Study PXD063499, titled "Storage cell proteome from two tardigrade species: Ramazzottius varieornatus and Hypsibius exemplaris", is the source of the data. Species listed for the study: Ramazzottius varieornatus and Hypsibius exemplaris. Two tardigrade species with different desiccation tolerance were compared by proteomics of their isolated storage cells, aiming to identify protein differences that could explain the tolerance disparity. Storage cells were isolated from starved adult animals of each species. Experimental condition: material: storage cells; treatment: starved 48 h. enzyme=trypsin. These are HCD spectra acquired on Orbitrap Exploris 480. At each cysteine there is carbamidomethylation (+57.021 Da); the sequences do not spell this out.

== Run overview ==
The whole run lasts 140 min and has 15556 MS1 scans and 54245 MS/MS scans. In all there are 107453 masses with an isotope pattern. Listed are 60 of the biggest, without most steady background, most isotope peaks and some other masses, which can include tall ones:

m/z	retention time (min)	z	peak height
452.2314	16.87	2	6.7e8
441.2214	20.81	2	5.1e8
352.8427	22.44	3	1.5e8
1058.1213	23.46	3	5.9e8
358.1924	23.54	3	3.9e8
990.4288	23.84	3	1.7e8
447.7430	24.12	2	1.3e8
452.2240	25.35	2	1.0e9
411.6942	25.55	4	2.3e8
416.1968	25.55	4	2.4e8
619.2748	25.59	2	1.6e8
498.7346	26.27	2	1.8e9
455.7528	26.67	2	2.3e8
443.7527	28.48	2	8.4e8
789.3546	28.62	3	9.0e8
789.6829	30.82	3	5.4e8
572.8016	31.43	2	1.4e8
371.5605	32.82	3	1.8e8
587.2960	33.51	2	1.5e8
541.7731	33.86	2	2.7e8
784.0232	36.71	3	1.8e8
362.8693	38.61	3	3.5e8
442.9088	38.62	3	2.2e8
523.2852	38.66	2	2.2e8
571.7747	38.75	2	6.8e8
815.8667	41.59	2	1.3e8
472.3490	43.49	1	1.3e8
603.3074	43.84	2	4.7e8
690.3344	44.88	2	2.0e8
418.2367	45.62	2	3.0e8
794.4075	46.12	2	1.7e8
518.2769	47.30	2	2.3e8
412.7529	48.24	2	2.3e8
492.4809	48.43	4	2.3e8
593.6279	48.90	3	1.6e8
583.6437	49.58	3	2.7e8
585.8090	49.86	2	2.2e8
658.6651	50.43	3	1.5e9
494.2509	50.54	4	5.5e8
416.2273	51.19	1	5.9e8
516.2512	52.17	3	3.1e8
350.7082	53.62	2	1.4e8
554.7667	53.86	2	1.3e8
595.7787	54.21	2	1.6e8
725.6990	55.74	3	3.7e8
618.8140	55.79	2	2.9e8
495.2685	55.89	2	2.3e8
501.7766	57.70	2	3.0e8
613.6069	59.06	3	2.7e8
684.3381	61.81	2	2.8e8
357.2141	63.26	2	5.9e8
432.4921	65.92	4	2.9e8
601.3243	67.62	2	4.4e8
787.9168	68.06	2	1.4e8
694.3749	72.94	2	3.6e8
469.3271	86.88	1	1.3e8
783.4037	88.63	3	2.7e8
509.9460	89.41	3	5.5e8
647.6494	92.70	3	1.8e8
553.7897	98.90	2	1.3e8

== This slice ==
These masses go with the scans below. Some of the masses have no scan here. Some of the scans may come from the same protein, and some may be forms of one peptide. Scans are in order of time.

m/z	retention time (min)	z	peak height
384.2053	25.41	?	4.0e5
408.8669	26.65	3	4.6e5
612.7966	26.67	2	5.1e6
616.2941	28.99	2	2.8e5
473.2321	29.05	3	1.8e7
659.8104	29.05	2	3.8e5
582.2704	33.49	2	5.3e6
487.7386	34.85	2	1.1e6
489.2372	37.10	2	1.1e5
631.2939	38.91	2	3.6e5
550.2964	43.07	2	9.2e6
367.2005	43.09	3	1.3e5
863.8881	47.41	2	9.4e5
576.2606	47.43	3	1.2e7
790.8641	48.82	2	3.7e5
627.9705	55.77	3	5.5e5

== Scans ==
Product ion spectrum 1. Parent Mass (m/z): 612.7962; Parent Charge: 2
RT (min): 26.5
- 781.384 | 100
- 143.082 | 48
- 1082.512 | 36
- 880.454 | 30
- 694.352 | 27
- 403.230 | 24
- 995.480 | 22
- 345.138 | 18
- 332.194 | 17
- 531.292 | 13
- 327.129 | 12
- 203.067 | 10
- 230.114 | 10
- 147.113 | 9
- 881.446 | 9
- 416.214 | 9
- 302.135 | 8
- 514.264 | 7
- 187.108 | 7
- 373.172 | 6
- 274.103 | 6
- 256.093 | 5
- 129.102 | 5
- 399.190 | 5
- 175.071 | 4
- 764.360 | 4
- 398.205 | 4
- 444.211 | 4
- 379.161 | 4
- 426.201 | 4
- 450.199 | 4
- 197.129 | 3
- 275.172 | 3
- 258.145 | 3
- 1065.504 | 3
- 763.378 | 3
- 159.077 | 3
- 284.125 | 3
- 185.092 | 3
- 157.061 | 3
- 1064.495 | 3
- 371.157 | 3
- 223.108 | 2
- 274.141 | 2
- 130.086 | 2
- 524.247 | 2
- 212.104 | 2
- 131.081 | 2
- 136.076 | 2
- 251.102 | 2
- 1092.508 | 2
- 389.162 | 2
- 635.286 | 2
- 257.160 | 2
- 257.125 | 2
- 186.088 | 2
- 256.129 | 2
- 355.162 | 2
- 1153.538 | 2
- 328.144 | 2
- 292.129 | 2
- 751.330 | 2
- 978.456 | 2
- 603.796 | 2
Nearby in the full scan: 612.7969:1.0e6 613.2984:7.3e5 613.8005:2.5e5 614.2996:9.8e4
Peak assignments:
m/z 147.113: y1 +K
m/z 275.172: y2 +Q
m/z 332.194: y3 +G
m/z 403.230: y4 +A
m/z 531.292: y5 +Q
m/z 694.352: y6 +Y
m/z 781.384: y7 +S
m/z 880.454: y8 +V
m/z 995.480: y9 +D
m/z 1082.512: y10 +S
m/z 143.082: b2 +AA
m/z 230.114: b3 +S
m/z 345.138: b4 +D
m/z 444.211: b5 +V
m/z 129.102: y1-H2O
m/z 130.086: y1-NH3
m/z 257.160: y2-H2O
m/z 258.145: y2-NH3
m/z 514.264: y5-NH3
m/z 763.378: y7-H2O
m/z 764.360: y7-NH3
m/z 978.456: y9-NH3
m/z 1064.495: y10-H2O
m/z 212.104: b3-H2O
m/z 327.129: b4-H2O
m/z 426.201: b5-H2O
m/z 416.214: a5
m/z 603.796: precursor-H2O 2+
m/z 131.081: internal-AS-CO
m/z 159.077: internal-AS
m/z 175.071: internal-SD-CO
m/z 186.088: internal-GQ
m/z 187.108: internal-VS
m/z 203.067: internal-SD
m/z 223.108: internal-SY-CO
m/z 251.102: internal-SY
m/z 256.093: internal-ASD-H2O
m/z 257.125: internal-QAG
m/z 274.103: internal-ASD
m/z 284.125: internal-SDV-H2O
m/z 292.129: internal-YQ
m/z 302.135: internal-SDV
m/z 373.172: internal-ASDV
m/z 379.161: internal-SYQ
m/z 450.199: internal-SYQA
m/z 136.076: immonium Y
m/z 1065.504: y10-H2O M+1
First choice: AASDVSYQAGQK
Estimated confidence: 0.99
Source protein: LEA8 (RvY_08658-1, A0A1D1V6M5)

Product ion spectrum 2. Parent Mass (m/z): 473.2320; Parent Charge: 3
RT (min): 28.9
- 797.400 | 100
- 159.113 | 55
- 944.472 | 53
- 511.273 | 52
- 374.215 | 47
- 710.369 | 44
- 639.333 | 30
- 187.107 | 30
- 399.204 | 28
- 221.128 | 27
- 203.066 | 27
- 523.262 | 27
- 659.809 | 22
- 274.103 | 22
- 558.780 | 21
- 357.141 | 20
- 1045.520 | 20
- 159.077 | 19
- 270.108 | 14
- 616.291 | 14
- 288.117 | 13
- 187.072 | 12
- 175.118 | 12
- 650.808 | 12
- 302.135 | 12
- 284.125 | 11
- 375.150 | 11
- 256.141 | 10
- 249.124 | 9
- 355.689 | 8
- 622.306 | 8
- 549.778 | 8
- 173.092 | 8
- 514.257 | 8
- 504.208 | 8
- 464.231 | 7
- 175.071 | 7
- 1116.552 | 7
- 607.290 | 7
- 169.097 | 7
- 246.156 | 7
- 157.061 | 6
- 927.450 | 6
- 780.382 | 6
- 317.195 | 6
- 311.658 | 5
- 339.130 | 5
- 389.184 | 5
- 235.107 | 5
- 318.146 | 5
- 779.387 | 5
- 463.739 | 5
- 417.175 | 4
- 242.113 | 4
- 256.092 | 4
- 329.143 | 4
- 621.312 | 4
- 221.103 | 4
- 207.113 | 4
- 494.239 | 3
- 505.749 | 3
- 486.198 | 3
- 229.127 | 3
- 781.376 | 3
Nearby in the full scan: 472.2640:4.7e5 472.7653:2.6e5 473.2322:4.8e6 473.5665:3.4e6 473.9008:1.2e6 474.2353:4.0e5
Peak assignments:
m/z 175.118: y1 +R
m/z 246.156: y2 +A
m/z 317.195: y3 +A
m/z 374.215: y4 +G
m/z 511.273: y5 +H
m/z 256.141: y5 2+
m/z 639.333: y6 +Q
m/z 710.369: y7 +A
m/z 355.689: y7 2+
m/z 797.400: y8 +S
m/z 399.204: y8 2+
m/z 944.472: y9 +F
m/z 1045.520: y10 +T
m/z 523.262: y10 2+
m/z 1116.552: y11 +A
m/z 558.780: y11 2+
m/z 616.291: y12 2+ +D
m/z 659.809: y13 2+ +S
m/z 187.107: b2 +VS
m/z 302.135: b3 +D
m/z 229.127: y2-NH3
m/z 622.306: y6-NH3
m/z 311.658: y6-NH3 2+
m/z 779.387: y8-H2O
m/z 927.450: y9-NH3
m/z 514.257: y10-H2O 2+
m/z 549.778: y11-H2O 2+
m/z 607.290: y12-H2O 2+
m/z 650.808: y13-H2O 2+
m/z 169.097: b2-H2O
m/z 284.125: b3-H2O
m/z 159.113: a2
m/z 159.077: internal-SA
m/z 173.092: internal-AT
m/z 175.071: internal-SD-CO
m/z 187.072: internal-DA
m/z 203.066: internal-SD
m/z 207.113: internal-FS-CO
m/z 221.128: internal-TF-CO
m/z 235.107: internal-FS
m/z 249.124: internal-TF
m/z 256.092: internal-SDA-H2O
m/z 270.108: internal-DAT-H2O
m/z 274.103: internal-SDA
m/z 288.117: internal-DAT
m/z 375.150: internal-SDAT
First choice: VSDATFSAQHGAAR
Estimated confidence: 0.99
Source protein: LEA8 (RvY_08658-1, A0A1D1V6M5)

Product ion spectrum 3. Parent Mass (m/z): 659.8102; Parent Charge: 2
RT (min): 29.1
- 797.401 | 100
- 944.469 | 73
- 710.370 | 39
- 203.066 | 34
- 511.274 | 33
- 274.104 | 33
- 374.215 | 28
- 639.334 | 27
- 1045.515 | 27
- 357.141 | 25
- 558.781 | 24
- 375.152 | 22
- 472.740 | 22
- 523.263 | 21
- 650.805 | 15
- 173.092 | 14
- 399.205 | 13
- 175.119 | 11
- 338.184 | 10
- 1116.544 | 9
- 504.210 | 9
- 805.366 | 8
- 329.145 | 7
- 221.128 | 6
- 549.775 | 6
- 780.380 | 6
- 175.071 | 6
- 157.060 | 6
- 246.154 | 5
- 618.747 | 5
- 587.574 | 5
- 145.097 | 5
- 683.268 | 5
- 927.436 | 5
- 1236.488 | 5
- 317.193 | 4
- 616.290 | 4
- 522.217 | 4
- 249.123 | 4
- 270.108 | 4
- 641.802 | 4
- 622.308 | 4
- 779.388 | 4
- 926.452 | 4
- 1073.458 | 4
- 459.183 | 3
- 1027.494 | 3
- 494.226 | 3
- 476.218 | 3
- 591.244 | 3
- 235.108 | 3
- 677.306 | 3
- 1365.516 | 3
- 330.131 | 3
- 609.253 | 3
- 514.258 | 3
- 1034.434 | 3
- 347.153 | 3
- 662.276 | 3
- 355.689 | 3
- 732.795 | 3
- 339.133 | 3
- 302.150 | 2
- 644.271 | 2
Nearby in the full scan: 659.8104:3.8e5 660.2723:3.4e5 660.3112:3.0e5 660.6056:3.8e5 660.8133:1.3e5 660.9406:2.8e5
Compared with scan 2, this peptide measures about 99.07 Da lighter. The two peak together, so the shorter may have broken off the longer in the ion source. Recurring here: scan 2's y8, y8 2+, y9, y10, y10 2+, y11, y11 2+ and y12 2+. Moved by the same mass: scan 2's b3 to 203.066 (b2 here).
Peak assignments:
m/z 175.119: y1 +R
m/z 246.154: y2 +A
m/z 317.193: y3 +A
m/z 374.215: y4 +G
m/z 511.274: y5 +H
m/z 639.334: y6 +Q
m/z 710.370: y7 +A
m/z 355.689: y7 2+
m/z 797.401: y8 +S
m/z 399.205: y8 2+
m/z 944.469: y9 +F
m/z 472.740: y9 2+
m/z 1045.515: y10 +T
m/z 523.263: y10 2+
m/z 1116.544: y11 +A
m/z 558.781: y11 2+
m/z 616.290: y12 2+ +D
m/z 203.066: b2 +SD
m/z 274.104: b3 +A
m/z 375.152: b4 +T
m/z 522.217: b5 +F
m/z 609.253: b6 +S
m/z 1073.458: b11
m/z 622.308: y6-NH3
m/z 779.388: y8-H2O
m/z 780.380: y8-NH3
m/z 926.452: y9-H2O
m/z 927.436: y9-NH3
m/z 514.258: y10-H2O 2+
m/z 549.775: y11-H2O 2+
m/z 357.141: b4-H2O
m/z 504.210: b5-H2O
m/z 591.244: b6-H2O
m/z 662.276: b7-H2O
m/z 175.071: a2
m/z 494.226: a5
m/z 650.805: precursor-H2O 2+
m/z 145.097: internal-AT-CO
m/z 173.092: internal-AT
m/z 221.128: internal-TF-CO
m/z 235.108: internal-FS
m/z 249.123: internal-TF
First choice: SDATFSAQHGAAR
Estimated confidence: 0.99
Source protein: LEA8 (RvY_08658-1, A0A1D1V6M5)

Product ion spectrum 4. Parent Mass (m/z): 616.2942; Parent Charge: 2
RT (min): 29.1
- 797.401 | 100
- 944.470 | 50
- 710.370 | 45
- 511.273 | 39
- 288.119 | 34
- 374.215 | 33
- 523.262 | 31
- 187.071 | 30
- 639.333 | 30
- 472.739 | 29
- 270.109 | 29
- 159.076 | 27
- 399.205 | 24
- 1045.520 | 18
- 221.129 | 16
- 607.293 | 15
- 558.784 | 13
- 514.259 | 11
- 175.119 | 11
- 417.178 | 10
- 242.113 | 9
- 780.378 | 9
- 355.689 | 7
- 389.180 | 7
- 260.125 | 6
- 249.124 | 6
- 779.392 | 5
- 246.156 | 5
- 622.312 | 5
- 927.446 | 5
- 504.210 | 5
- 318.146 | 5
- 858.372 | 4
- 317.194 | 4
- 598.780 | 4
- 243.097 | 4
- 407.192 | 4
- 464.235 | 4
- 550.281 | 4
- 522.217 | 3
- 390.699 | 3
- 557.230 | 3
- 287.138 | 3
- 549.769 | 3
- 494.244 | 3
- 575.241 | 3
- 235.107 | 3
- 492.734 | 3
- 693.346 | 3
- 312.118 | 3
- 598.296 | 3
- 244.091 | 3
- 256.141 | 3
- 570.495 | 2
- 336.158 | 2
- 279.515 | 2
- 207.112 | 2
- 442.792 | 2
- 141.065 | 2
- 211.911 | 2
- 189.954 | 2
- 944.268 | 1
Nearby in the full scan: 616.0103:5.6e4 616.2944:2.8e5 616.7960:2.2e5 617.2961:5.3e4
Compared with scan 3, the neutral mass is about 87.03 Da lighter. Shared peaks include that scan's y7 2+, y8, y8 2+, y9, y9 2+, y10, y10 2+ and y11 2+. Shifted by that mass: scan 3's b3 to 187.071 (b2 here), b4 to 288.119 (b3 here), b6 to 522.217 (b5 here).
Peak assignments:
m/z 175.119: y1 +R
m/z 246.156: y2 +A
m/z 317.194: y3 +A
m/z 374.215: y4 +G
m/z 511.273: y5 +H
m/z 639.333: y6 +Q
m/z 710.370: y7 +A
m/z 355.689: y7 2+
m/z 797.401: y8 +S
m/z 399.205: y8 2+
m/z 944.470: y9 +F
m/z 472.739: y9 2+
m/z 1045.520: y10 +T
m/z 523.262: y10 2+
m/z 558.784: y11 2+ +A
m/z 187.071: b2 +DA
m/z 288.119: b3 +T
m/z 522.217: b5 +FS
m/z 858.372: b8 +AQH
m/z 494.244: y5-NH3
m/z 622.312: y6-NH3
m/z 693.346: y7-NH3
m/z 779.392: y8-H2O
m/z 780.378: y8-NH3
m/z 927.446: y9-NH3
m/z 514.259: y10-H2O 2+
m/z 270.109: b3-H2O
m/z 417.178: b4-H2O
m/z 504.210: b5-H2O
m/z 575.241: b6-H2O
m/z 159.076: a2
m/z 260.125: a3
m/z 607.293: precursor-H2O 2+
m/z 207.112: internal-FS-CO
m/z 221.129: internal-TF-CO
m/z 235.107: internal-FS
m/z 249.124: internal-TF
m/z 318.146: internal-TFS-H2O
m/z 336.158: internal-TFS
m/z 407.192: internal-ATFS
First choice: DATFSAQHGAAR
Estimated confidence: 0.99
Source protein: LEA8 (RvY_08658-1, A0A1D1V6M5)

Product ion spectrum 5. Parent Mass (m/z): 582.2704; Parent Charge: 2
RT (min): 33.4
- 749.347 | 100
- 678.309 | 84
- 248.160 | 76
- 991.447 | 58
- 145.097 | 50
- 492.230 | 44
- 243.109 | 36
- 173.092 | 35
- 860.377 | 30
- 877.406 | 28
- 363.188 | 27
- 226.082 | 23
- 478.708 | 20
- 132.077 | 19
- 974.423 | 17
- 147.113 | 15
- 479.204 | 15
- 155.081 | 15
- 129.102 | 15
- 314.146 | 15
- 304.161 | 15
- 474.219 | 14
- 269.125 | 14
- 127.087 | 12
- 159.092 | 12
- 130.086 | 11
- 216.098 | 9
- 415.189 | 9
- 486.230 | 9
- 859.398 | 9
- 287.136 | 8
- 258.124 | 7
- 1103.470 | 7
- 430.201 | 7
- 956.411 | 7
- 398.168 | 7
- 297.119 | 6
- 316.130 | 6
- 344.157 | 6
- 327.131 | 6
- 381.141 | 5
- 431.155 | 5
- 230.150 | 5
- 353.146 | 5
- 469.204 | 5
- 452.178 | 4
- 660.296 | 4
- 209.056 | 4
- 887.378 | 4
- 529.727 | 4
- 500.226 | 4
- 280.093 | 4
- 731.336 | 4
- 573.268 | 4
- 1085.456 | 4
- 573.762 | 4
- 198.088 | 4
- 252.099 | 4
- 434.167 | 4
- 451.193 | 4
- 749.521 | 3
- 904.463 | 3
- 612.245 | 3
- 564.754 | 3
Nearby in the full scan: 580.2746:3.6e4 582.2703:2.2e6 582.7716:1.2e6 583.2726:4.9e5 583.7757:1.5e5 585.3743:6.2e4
Peak assignments:
m/z 147.113: y1 +K
m/z 248.160: y2 +T
m/z 363.188: y3 +D
m/z 492.230: y4 +E
m/z 678.309: y5 +W
m/z 749.347: y6 +A
m/z 877.406: y7 +Q
m/z 991.447: y8 +N
m/z 173.092: b2 +AT
m/z 287.136: b3 +N
m/z 415.189: b4 +Q
m/z 486.230: b5 +A
m/z 129.102: y1-H2O
m/z 130.086: y1-NH3
m/z 230.150: y2-H2O
m/z 474.219: y4-H2O
m/z 660.296: y5-H2O
m/z 731.336: y6-H2O
m/z 859.398: y7-H2O
m/z 860.377: y7-NH3
m/z 430.201: y7-H2O 2+
m/z 974.423: y8-NH3
m/z 155.081: b2-H2O
m/z 269.125: b3-H2O
m/z 398.168: b4-NH3
m/z 469.204: b5-NH3
m/z 145.097: a2
m/z 573.268: precursor-H2O 2+
m/z 573.762: precursor-NH3 2+
m/z 198.088: internal-TN-H2O
m/z 216.098: internal-TN
m/z 243.109: internal-NQ
m/z 258.124: internal-AW
m/z 314.146: internal-NQA
m/z 316.130: internal-WE
m/z 344.157: internal-TNQ
m/z 431.155: internal-WED
m/z 500.226: internal-NQAW
m/z 159.092: immonium W
First choice: ATNQAWEDTK
Estimated confidence: 0.99
Source protein: LEA8 (RvY_08658-1, A0A1D1V6M5)

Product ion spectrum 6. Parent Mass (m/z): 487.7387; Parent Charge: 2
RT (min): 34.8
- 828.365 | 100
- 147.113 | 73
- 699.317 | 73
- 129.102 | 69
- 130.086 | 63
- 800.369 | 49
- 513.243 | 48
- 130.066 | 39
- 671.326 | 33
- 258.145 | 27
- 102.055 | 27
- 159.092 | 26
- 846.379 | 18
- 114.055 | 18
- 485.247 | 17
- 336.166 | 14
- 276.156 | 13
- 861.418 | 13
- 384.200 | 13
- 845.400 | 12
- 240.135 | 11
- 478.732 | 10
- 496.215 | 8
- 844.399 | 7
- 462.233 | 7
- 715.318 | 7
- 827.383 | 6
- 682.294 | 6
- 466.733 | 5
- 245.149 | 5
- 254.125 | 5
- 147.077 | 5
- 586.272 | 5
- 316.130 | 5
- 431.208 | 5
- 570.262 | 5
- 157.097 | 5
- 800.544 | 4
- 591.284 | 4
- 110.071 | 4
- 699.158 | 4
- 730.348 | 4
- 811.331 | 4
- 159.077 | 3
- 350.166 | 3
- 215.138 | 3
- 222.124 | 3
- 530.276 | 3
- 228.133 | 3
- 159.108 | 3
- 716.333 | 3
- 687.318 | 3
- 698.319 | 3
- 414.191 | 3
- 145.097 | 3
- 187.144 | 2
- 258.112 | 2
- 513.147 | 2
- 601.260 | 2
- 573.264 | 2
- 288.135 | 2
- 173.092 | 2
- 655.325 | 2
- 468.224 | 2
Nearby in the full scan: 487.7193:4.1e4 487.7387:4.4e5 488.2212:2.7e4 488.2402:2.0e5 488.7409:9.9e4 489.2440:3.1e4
Peak assignments:
m/z 147.113: y1 +K
m/z 276.156: y2 +E
m/z 462.233: y3 +W
m/z 591.284: y4 +E
m/z 861.418: y6 +NR
m/z 431.208: y6 2+
m/z 114.055: b1 +[Acetyl]-A
m/z 384.200: b3 +NR
m/z 513.243: b4 +E
m/z 699.317: b5 +W
m/z 350.166: b5 2+
m/z 828.365: b6 +E
m/z 129.102: y1-H2O
m/z 130.086: y1-NH3
m/z 258.145: y2-H2O
m/z 573.264: y4-H2O
m/z 730.348: y5-NH3
m/z 844.399: y6-NH3
m/z 496.215: b4-NH3
m/z 682.294: b5-NH3
m/z 811.331: b6-NH3
m/z 485.247: a4
m/z 671.326: a5
m/z 800.369: a6
m/z 478.732: precursor-H2O 2+
m/z 288.135: internal-EW-CO
m/z 316.130: internal-EW
m/z 586.272: internal-NREW
m/z 102.055: immonium E
m/z 159.092: immonium W
First choice: [Acetyl]-ANREWEK
Estimated confidence: 0.99
Source protein: LEA8 (RvY_08658-1, A0A1D1V6M5)

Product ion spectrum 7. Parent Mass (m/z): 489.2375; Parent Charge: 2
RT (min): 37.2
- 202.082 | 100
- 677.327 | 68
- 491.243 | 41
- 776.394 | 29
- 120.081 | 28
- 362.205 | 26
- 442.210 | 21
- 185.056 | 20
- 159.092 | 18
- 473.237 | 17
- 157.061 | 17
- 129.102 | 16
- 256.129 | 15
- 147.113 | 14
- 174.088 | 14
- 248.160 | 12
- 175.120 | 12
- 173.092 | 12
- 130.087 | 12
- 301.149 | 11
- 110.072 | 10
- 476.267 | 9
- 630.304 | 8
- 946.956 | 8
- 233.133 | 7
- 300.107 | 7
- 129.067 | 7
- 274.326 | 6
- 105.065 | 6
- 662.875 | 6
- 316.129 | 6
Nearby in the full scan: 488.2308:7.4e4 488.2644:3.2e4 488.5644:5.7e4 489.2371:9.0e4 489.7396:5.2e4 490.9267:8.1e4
Peak assignments:
m/z 147.113: y1 +K
m/z 248.160: y2 +T
m/z 362.205: y3 +N
m/z 491.243: y4 +E
m/z 677.327: y5 +W
m/z 776.394: y6 +V
m/z 202.082: b2 +SN
m/z 301.149: b3 +V
m/z 129.102: y1-H2O
m/z 130.087: y1-NH3
m/z 473.237: y4-H2O
m/z 185.056: b2-NH3
m/z 174.088: a2
m/z 316.129: internal-WE
m/z 159.092: immonium W
First choice: SNVWENTK
Estimated confidence: 0.99
Source protein: LEA8 (RvY_08658-1, A0A1D1V6M5)

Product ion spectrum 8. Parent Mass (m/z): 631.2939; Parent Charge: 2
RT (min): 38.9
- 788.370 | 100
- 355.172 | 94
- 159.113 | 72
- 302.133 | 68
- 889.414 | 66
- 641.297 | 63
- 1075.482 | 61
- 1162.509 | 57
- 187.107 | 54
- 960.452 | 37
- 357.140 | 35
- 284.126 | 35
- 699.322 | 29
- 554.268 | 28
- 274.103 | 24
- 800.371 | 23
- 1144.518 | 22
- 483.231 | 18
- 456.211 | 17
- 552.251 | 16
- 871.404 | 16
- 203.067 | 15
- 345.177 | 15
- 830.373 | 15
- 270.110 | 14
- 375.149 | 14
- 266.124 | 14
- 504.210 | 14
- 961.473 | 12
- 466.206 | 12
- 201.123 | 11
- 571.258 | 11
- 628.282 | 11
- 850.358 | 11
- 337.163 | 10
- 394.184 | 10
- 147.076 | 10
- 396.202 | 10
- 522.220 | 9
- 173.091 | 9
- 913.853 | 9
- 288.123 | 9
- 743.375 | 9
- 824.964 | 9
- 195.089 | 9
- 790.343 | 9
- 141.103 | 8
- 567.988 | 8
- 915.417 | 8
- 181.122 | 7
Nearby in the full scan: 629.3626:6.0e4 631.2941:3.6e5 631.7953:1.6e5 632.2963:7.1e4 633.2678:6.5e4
Against scan 2, this peptide measures about 156.10 Da lighter. Shared peaks include that scan's b2 and b3. Moved by the same mass: scan 2's y5 to 355.172 (y4 here), y6 to 483.231 (y5 here), y7 to 554.268 (y6 here), y8 to 641.297 (y7 here), y9 to 788.370 (y8 here).
Peak assignments:
m/z 355.172: y4
m/z 483.231: y5 +Q
m/z 554.268: y6 +A
m/z 641.297: y7 +S
m/z 788.370: y8 +F
m/z 889.414: y9 +T
m/z 960.452: y10 +A
m/z 1075.482: y11 +D
m/z 1162.509: y12 +S
m/z 187.107: b2 +VS
m/z 302.133: b3 +D
m/z 337.163: y4-H2O
m/z 466.206: y5-NH3
m/z 871.404: y9-H2O
m/z 284.126: b3-H2O
m/z 456.211: b5-H2O
m/z 159.113: a2
m/z 173.091: internal-AT
m/z 195.089: internal-HG
m/z 203.067: internal-SD
m/z 266.124: internal-QH
m/z 274.103: internal-SDA
m/z 375.149: internal-SDAT
m/z 394.184: internal-AQHG
First choice: VSDATFSAQHGAA
Estimated confidence: 0.99
Source protein: LEA8 (RvY_08658-1, A0A1D1V6M5)

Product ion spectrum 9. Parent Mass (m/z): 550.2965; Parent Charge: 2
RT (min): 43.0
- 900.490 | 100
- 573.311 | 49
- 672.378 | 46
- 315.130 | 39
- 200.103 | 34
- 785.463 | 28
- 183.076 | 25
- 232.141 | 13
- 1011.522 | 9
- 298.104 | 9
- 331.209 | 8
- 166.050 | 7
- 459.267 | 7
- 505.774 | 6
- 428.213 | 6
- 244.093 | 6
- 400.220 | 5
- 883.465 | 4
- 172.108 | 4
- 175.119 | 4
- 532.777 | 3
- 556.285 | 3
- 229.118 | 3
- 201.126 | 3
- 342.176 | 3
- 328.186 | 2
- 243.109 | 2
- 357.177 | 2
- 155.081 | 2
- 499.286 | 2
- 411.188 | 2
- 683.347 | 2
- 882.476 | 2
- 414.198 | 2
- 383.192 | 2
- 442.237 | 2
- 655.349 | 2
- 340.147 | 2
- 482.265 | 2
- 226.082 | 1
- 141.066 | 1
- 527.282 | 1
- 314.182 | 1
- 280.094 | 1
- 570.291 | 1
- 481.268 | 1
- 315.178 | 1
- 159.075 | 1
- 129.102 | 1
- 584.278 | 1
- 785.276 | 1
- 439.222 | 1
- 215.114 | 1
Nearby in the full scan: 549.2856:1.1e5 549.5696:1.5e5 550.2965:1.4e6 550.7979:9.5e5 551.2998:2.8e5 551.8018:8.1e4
Peak assignments:
m/z 175.119: y1 +R
m/z 232.141: y2 +G
m/z 331.209: y3 +V
m/z 459.267: y4 +Q
m/z 573.311: y5 +N
m/z 672.378: y6 +V
m/z 785.463: y7 +L
m/z 900.490: y8 +D
m/z 200.103: b2 +AQ
m/z 315.130: b3 +D
m/z 428.213: b4 +L
m/z 527.282: b5 +V
m/z 215.114: y2-NH3
m/z 314.182: y3-NH3
m/z 442.237: y4-NH3
m/z 556.285: y5-NH3
m/z 655.349: y6-NH3
m/z 882.476: y8-H2O
m/z 883.465: y8-NH3
m/z 1011.522: y9-NH3
m/z 505.774: y9-H2O 2+
m/z 183.076: b2-NH3
m/z 298.104: b3-NH3
m/z 411.188: b4-NH3
m/z 172.108: a2
m/z 400.220: a4
m/z 499.286: a5
m/z 229.118: internal-DL
m/z 243.109: internal-NQ
m/z 244.093: internal-QD
m/z 328.186: internal-DLV
m/z 342.176: internal-VNQ
m/z 357.177: internal-QDL
First choice: AQDLVNQVGR
Estimated confidence: 0.99
Source protein: LEA8 (RvY_08658-1, A0A1D1V6M5)

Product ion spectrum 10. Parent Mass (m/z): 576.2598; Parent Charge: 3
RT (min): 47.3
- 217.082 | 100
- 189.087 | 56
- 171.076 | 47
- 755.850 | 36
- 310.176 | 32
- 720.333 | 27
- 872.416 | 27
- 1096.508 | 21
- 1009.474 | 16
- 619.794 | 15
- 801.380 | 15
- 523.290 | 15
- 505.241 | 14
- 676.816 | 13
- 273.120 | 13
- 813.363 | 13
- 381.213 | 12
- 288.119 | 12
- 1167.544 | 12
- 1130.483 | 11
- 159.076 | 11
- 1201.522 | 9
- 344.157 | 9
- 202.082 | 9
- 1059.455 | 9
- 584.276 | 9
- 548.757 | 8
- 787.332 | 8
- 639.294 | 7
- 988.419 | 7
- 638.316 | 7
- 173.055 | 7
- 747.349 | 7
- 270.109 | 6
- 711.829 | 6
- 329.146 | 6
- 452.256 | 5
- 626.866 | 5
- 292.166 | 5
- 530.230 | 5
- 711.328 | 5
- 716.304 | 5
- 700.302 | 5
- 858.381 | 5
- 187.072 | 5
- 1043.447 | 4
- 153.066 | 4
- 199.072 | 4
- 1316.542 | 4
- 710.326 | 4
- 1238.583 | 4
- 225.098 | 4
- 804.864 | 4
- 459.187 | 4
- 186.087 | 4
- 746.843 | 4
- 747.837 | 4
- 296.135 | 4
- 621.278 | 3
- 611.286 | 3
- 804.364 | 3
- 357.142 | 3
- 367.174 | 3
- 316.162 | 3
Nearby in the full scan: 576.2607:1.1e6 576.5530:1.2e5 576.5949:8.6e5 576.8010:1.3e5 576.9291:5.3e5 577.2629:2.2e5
Peak assignments:
m/z 310.176: y2 +YK
m/z 381.213: y3 +A
m/z 452.256: y4 +A
m/z 523.290: y5 +A
m/z 638.316: y6 +D
m/z 801.380: y7 +Y
m/z 872.416: y8 +A
m/z 1009.474: y9 +H
m/z 505.241: y9 2+
m/z 1096.508: y10 +S
m/z 548.757: y10 2+
m/z 1167.544: y11 +A
m/z 584.276: y11 2+
m/z 1238.583: y12 +A
m/z 619.794: y12 2+
m/z 676.816: y13 2+ +N
m/z 720.333: y14 2+ +S
m/z 755.850: y15 2+ +A
m/z 813.363: y16 2+ +D
m/z 217.082: b2 +TD
m/z 288.119: b3 +A
m/z 292.166: y2-H2O
m/z 611.286: y12-NH3 2+
m/z 711.328: y14-H2O 2+
m/z 746.843: y15-H2O 2+
m/z 804.364: y16-H2O 2+
m/z 199.072: b2-H2O
m/z 270.109: b3-H2O
m/z 357.142: b4-H2O
m/z 189.087: a2
m/z 159.076: internal-AS
m/z 186.087: internal-NA
m/z 187.072: internal-DA
m/z 202.082: internal-SN
m/z 225.098: internal-SH
m/z 273.120: internal-ASN
m/z 296.135: internal-ASH
m/z 329.146: internal-DAAA
m/z 344.157: internal-ASNA
m/z 367.174: internal-AASH
m/z 711.829: y14-H2O 2+ M+1
m/z 747.349: y15-H2O 2+ M+1
m/z 804.864: y16-H2O 2+ M+1
First choice: TDASNAASHAYDAAAYK
Estimated confidence: 0.99
Source protein: LEA8 (RvY_08658-1, A0A1D1V6M5)

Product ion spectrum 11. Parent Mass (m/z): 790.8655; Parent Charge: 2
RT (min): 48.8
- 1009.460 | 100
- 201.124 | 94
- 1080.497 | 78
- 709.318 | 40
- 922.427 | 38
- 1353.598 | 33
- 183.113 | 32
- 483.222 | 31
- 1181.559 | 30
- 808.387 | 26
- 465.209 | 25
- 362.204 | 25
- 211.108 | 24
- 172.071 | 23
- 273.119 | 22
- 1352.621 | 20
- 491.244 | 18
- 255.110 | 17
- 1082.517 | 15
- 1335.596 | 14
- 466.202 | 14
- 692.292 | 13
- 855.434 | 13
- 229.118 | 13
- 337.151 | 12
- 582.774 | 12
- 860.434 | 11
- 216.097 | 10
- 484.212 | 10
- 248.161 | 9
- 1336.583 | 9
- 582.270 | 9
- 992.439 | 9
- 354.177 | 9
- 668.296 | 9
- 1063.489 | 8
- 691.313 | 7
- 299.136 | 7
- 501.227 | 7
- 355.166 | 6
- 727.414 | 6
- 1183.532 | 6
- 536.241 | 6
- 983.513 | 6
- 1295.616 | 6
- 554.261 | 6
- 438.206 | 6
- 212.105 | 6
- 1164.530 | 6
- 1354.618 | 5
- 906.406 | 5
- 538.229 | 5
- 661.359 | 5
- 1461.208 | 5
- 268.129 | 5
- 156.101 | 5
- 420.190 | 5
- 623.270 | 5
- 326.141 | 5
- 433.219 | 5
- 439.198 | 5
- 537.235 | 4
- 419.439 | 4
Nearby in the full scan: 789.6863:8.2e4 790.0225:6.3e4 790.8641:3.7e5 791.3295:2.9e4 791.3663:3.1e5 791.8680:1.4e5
Relative to scan 7, the neutral mass is about 603.26 Da heavier. The peaks in common include that scan's y2, y3 and y4.
Peak assignments:
m/z 248.161: y2 +TK
m/z 362.204: y3 +N
m/z 491.244: y4 +E
m/z 709.318: y5 +W[Dioxidation]
m/z 808.387: y6 +V
m/z 922.427: y7 +N
m/z 1009.460: y8 +S
m/z 1080.497: y9 +A
m/z 1352.621: y12 +GNT
m/z 229.118: b2 +EV
m/z 501.227: b5 +GNT
m/z 691.313: y5-H2O
m/z 692.292: y5-NH3
m/z 992.439: y8-NH3
m/z 1164.530: y10-NH3
m/z 582.270: y10-H2O 2+
m/z 1335.596: y12-NH3
m/z 668.296: y12-NH3 2+
m/z 211.108: b2-H2O
m/z 268.129: b3-H2O
m/z 483.222: b5-H2O
m/z 554.261: b6-H2O
m/z 201.124: a2
m/z 172.071: internal-GN
m/z 216.097: internal-NT
m/z 255.110: internal-GNT-H2O
m/z 273.119: internal-GNT
m/z 582.774: y10-H2O 2+ M+1
First choice: EVGNTASNVW[Dioxidation]ENTK
Estimated confidence: 0.90
Source protein: LEA8 (RvY_08658-1, A0A1D1V6M5)

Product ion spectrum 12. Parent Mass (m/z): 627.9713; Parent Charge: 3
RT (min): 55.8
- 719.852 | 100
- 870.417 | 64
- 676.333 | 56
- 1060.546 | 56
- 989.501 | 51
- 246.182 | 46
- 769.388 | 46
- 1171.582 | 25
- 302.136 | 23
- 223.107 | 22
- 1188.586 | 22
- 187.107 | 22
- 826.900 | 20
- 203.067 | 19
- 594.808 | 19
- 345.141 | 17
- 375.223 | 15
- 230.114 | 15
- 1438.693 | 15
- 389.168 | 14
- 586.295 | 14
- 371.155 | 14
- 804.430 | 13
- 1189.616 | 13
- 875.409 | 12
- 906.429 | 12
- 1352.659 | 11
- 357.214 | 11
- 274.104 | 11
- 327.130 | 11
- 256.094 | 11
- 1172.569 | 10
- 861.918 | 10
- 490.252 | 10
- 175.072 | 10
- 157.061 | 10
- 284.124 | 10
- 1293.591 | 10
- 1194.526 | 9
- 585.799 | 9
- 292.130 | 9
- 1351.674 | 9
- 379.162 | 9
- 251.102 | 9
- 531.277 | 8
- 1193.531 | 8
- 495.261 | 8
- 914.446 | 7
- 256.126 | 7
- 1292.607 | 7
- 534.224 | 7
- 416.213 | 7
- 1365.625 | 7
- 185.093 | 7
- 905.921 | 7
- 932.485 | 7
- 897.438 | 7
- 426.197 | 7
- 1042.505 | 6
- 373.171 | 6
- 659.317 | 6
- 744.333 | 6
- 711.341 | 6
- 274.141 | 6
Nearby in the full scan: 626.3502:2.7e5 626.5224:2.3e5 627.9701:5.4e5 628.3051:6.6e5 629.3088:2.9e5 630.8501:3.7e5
Relative to scan 1, this peptide measures about 657.31 Da heavier. Shared peaks include that scan's b3 and b4. Moved by the same mass: that scan's y1 to 804.430 (y6 here), y2 to 932.485 (y7 here), y3 to 989.501 (y8 here), y4 to 1060.546 (y9 here), y5 to 1188.586 (y10 here).
Peak assignments:
m/z 246.182: y2 +VK
m/z 375.223: y3 +E
m/z 490.252: y4 +D
m/z 676.333: y5 +W
m/z 804.430: y6 +K
m/z 932.485: y7 +Q
m/z 989.501: y8 +G
m/z 495.261: y8 2+
m/z 1060.546: y9 +A
m/z 1188.586: y10 +Q
m/z 594.808: y10 2+
m/z 1351.674: y11 +Y
m/z 1438.693: y12 +S
m/z 719.852: y12 2+
m/z 769.388: y13 2+ +V
m/z 826.900: y14 2+ +D
m/z 870.417: y15 2+ +S
m/z 230.114: b3 +AAS
m/z 345.141: b4 +D
m/z 357.214: y3-H2O
m/z 1171.582: y10-NH3
m/z 585.799: y10-H2O 2+
m/z 586.295: y10-NH3 2+
m/z 711.341: y12-NH3 2+
m/z 327.130: b4-H2O
m/z 426.197: b5-H2O
m/z 175.072: internal-SD-CO
m/z 187.107: internal-VS
m/z 203.067: internal-SD
m/z 223.107: internal-SY-CO
m/z 251.102: internal-SY
m/z 256.094: internal-ASD-H2O
m/z 274.104: internal-ASD
m/z 284.124: internal-SDV-H2O
m/z 292.130: internal-YQ
m/z 302.136: internal-SDV
m/z 373.171: internal-ASDV
m/z 379.162: internal-SYQ
m/z 389.168: internal-SDVS
First choice: AASDVSYQAGQKWDEVK
Estimated confidence: 0.99
Source protein: LEA8 (RvY_08658-1, A0A1D1V6M5)

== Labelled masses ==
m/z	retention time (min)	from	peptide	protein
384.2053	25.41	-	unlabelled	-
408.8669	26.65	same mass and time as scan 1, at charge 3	AASDVSYQAGQK	LEA8 (A0A1D1V6M5)
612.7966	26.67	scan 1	AASDVSYQAGQK	LEA8 (A0A1D1V6M5)
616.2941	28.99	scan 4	DATFSAQHGAAR	LEA8 (A0A1D1V6M5)
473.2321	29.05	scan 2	VSDATFSAQHGAAR	LEA8 (A0A1D1V6M5)
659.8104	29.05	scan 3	SDATFSAQHGAAR	LEA8 (A0A1D1V6M5)
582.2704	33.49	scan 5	ATNQAWEDTK	LEA8 (A0A1D1V6M5)
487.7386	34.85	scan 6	[Acetyl]-ANREWEK	LEA8 (A0A1D1V6M5)
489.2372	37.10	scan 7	SNVWENTK	LEA8 (A0A1D1V6M5)
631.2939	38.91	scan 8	VSDATFSAQHGAA	LEA8 (A0A1D1V6M5)
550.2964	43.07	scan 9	AQDLVNQVGR	LEA8 (A0A1D1V6M5)
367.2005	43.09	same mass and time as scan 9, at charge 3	AQDLVNQVGR	LEA8 (A0A1D1V6M5)
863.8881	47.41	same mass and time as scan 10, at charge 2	TDASNAASHAYDAAAYK	LEA8 (A0A1D1V6M5)
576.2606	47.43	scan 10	TDASNAASHAYDAAAYK	LEA8 (A0A1D1V6M5)
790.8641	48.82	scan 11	EVGNTASNVW[Dioxidation]ENTK	LEA8 (A0A1D1V6M5)
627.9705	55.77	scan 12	AASDVSYQAGQKWDEVK	LEA8 (A0A1D1V6M5)

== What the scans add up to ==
- Scans 1, 2, 3, 4, 5, 6, 7, 8, 9, 10, 11 and 12: 12 peptides of LEA8 (RvY_08658-1, A0A1D1V6M5). These scans cover residues 2-8, 11-65, 89-105 and 118-127 of its 303 residues.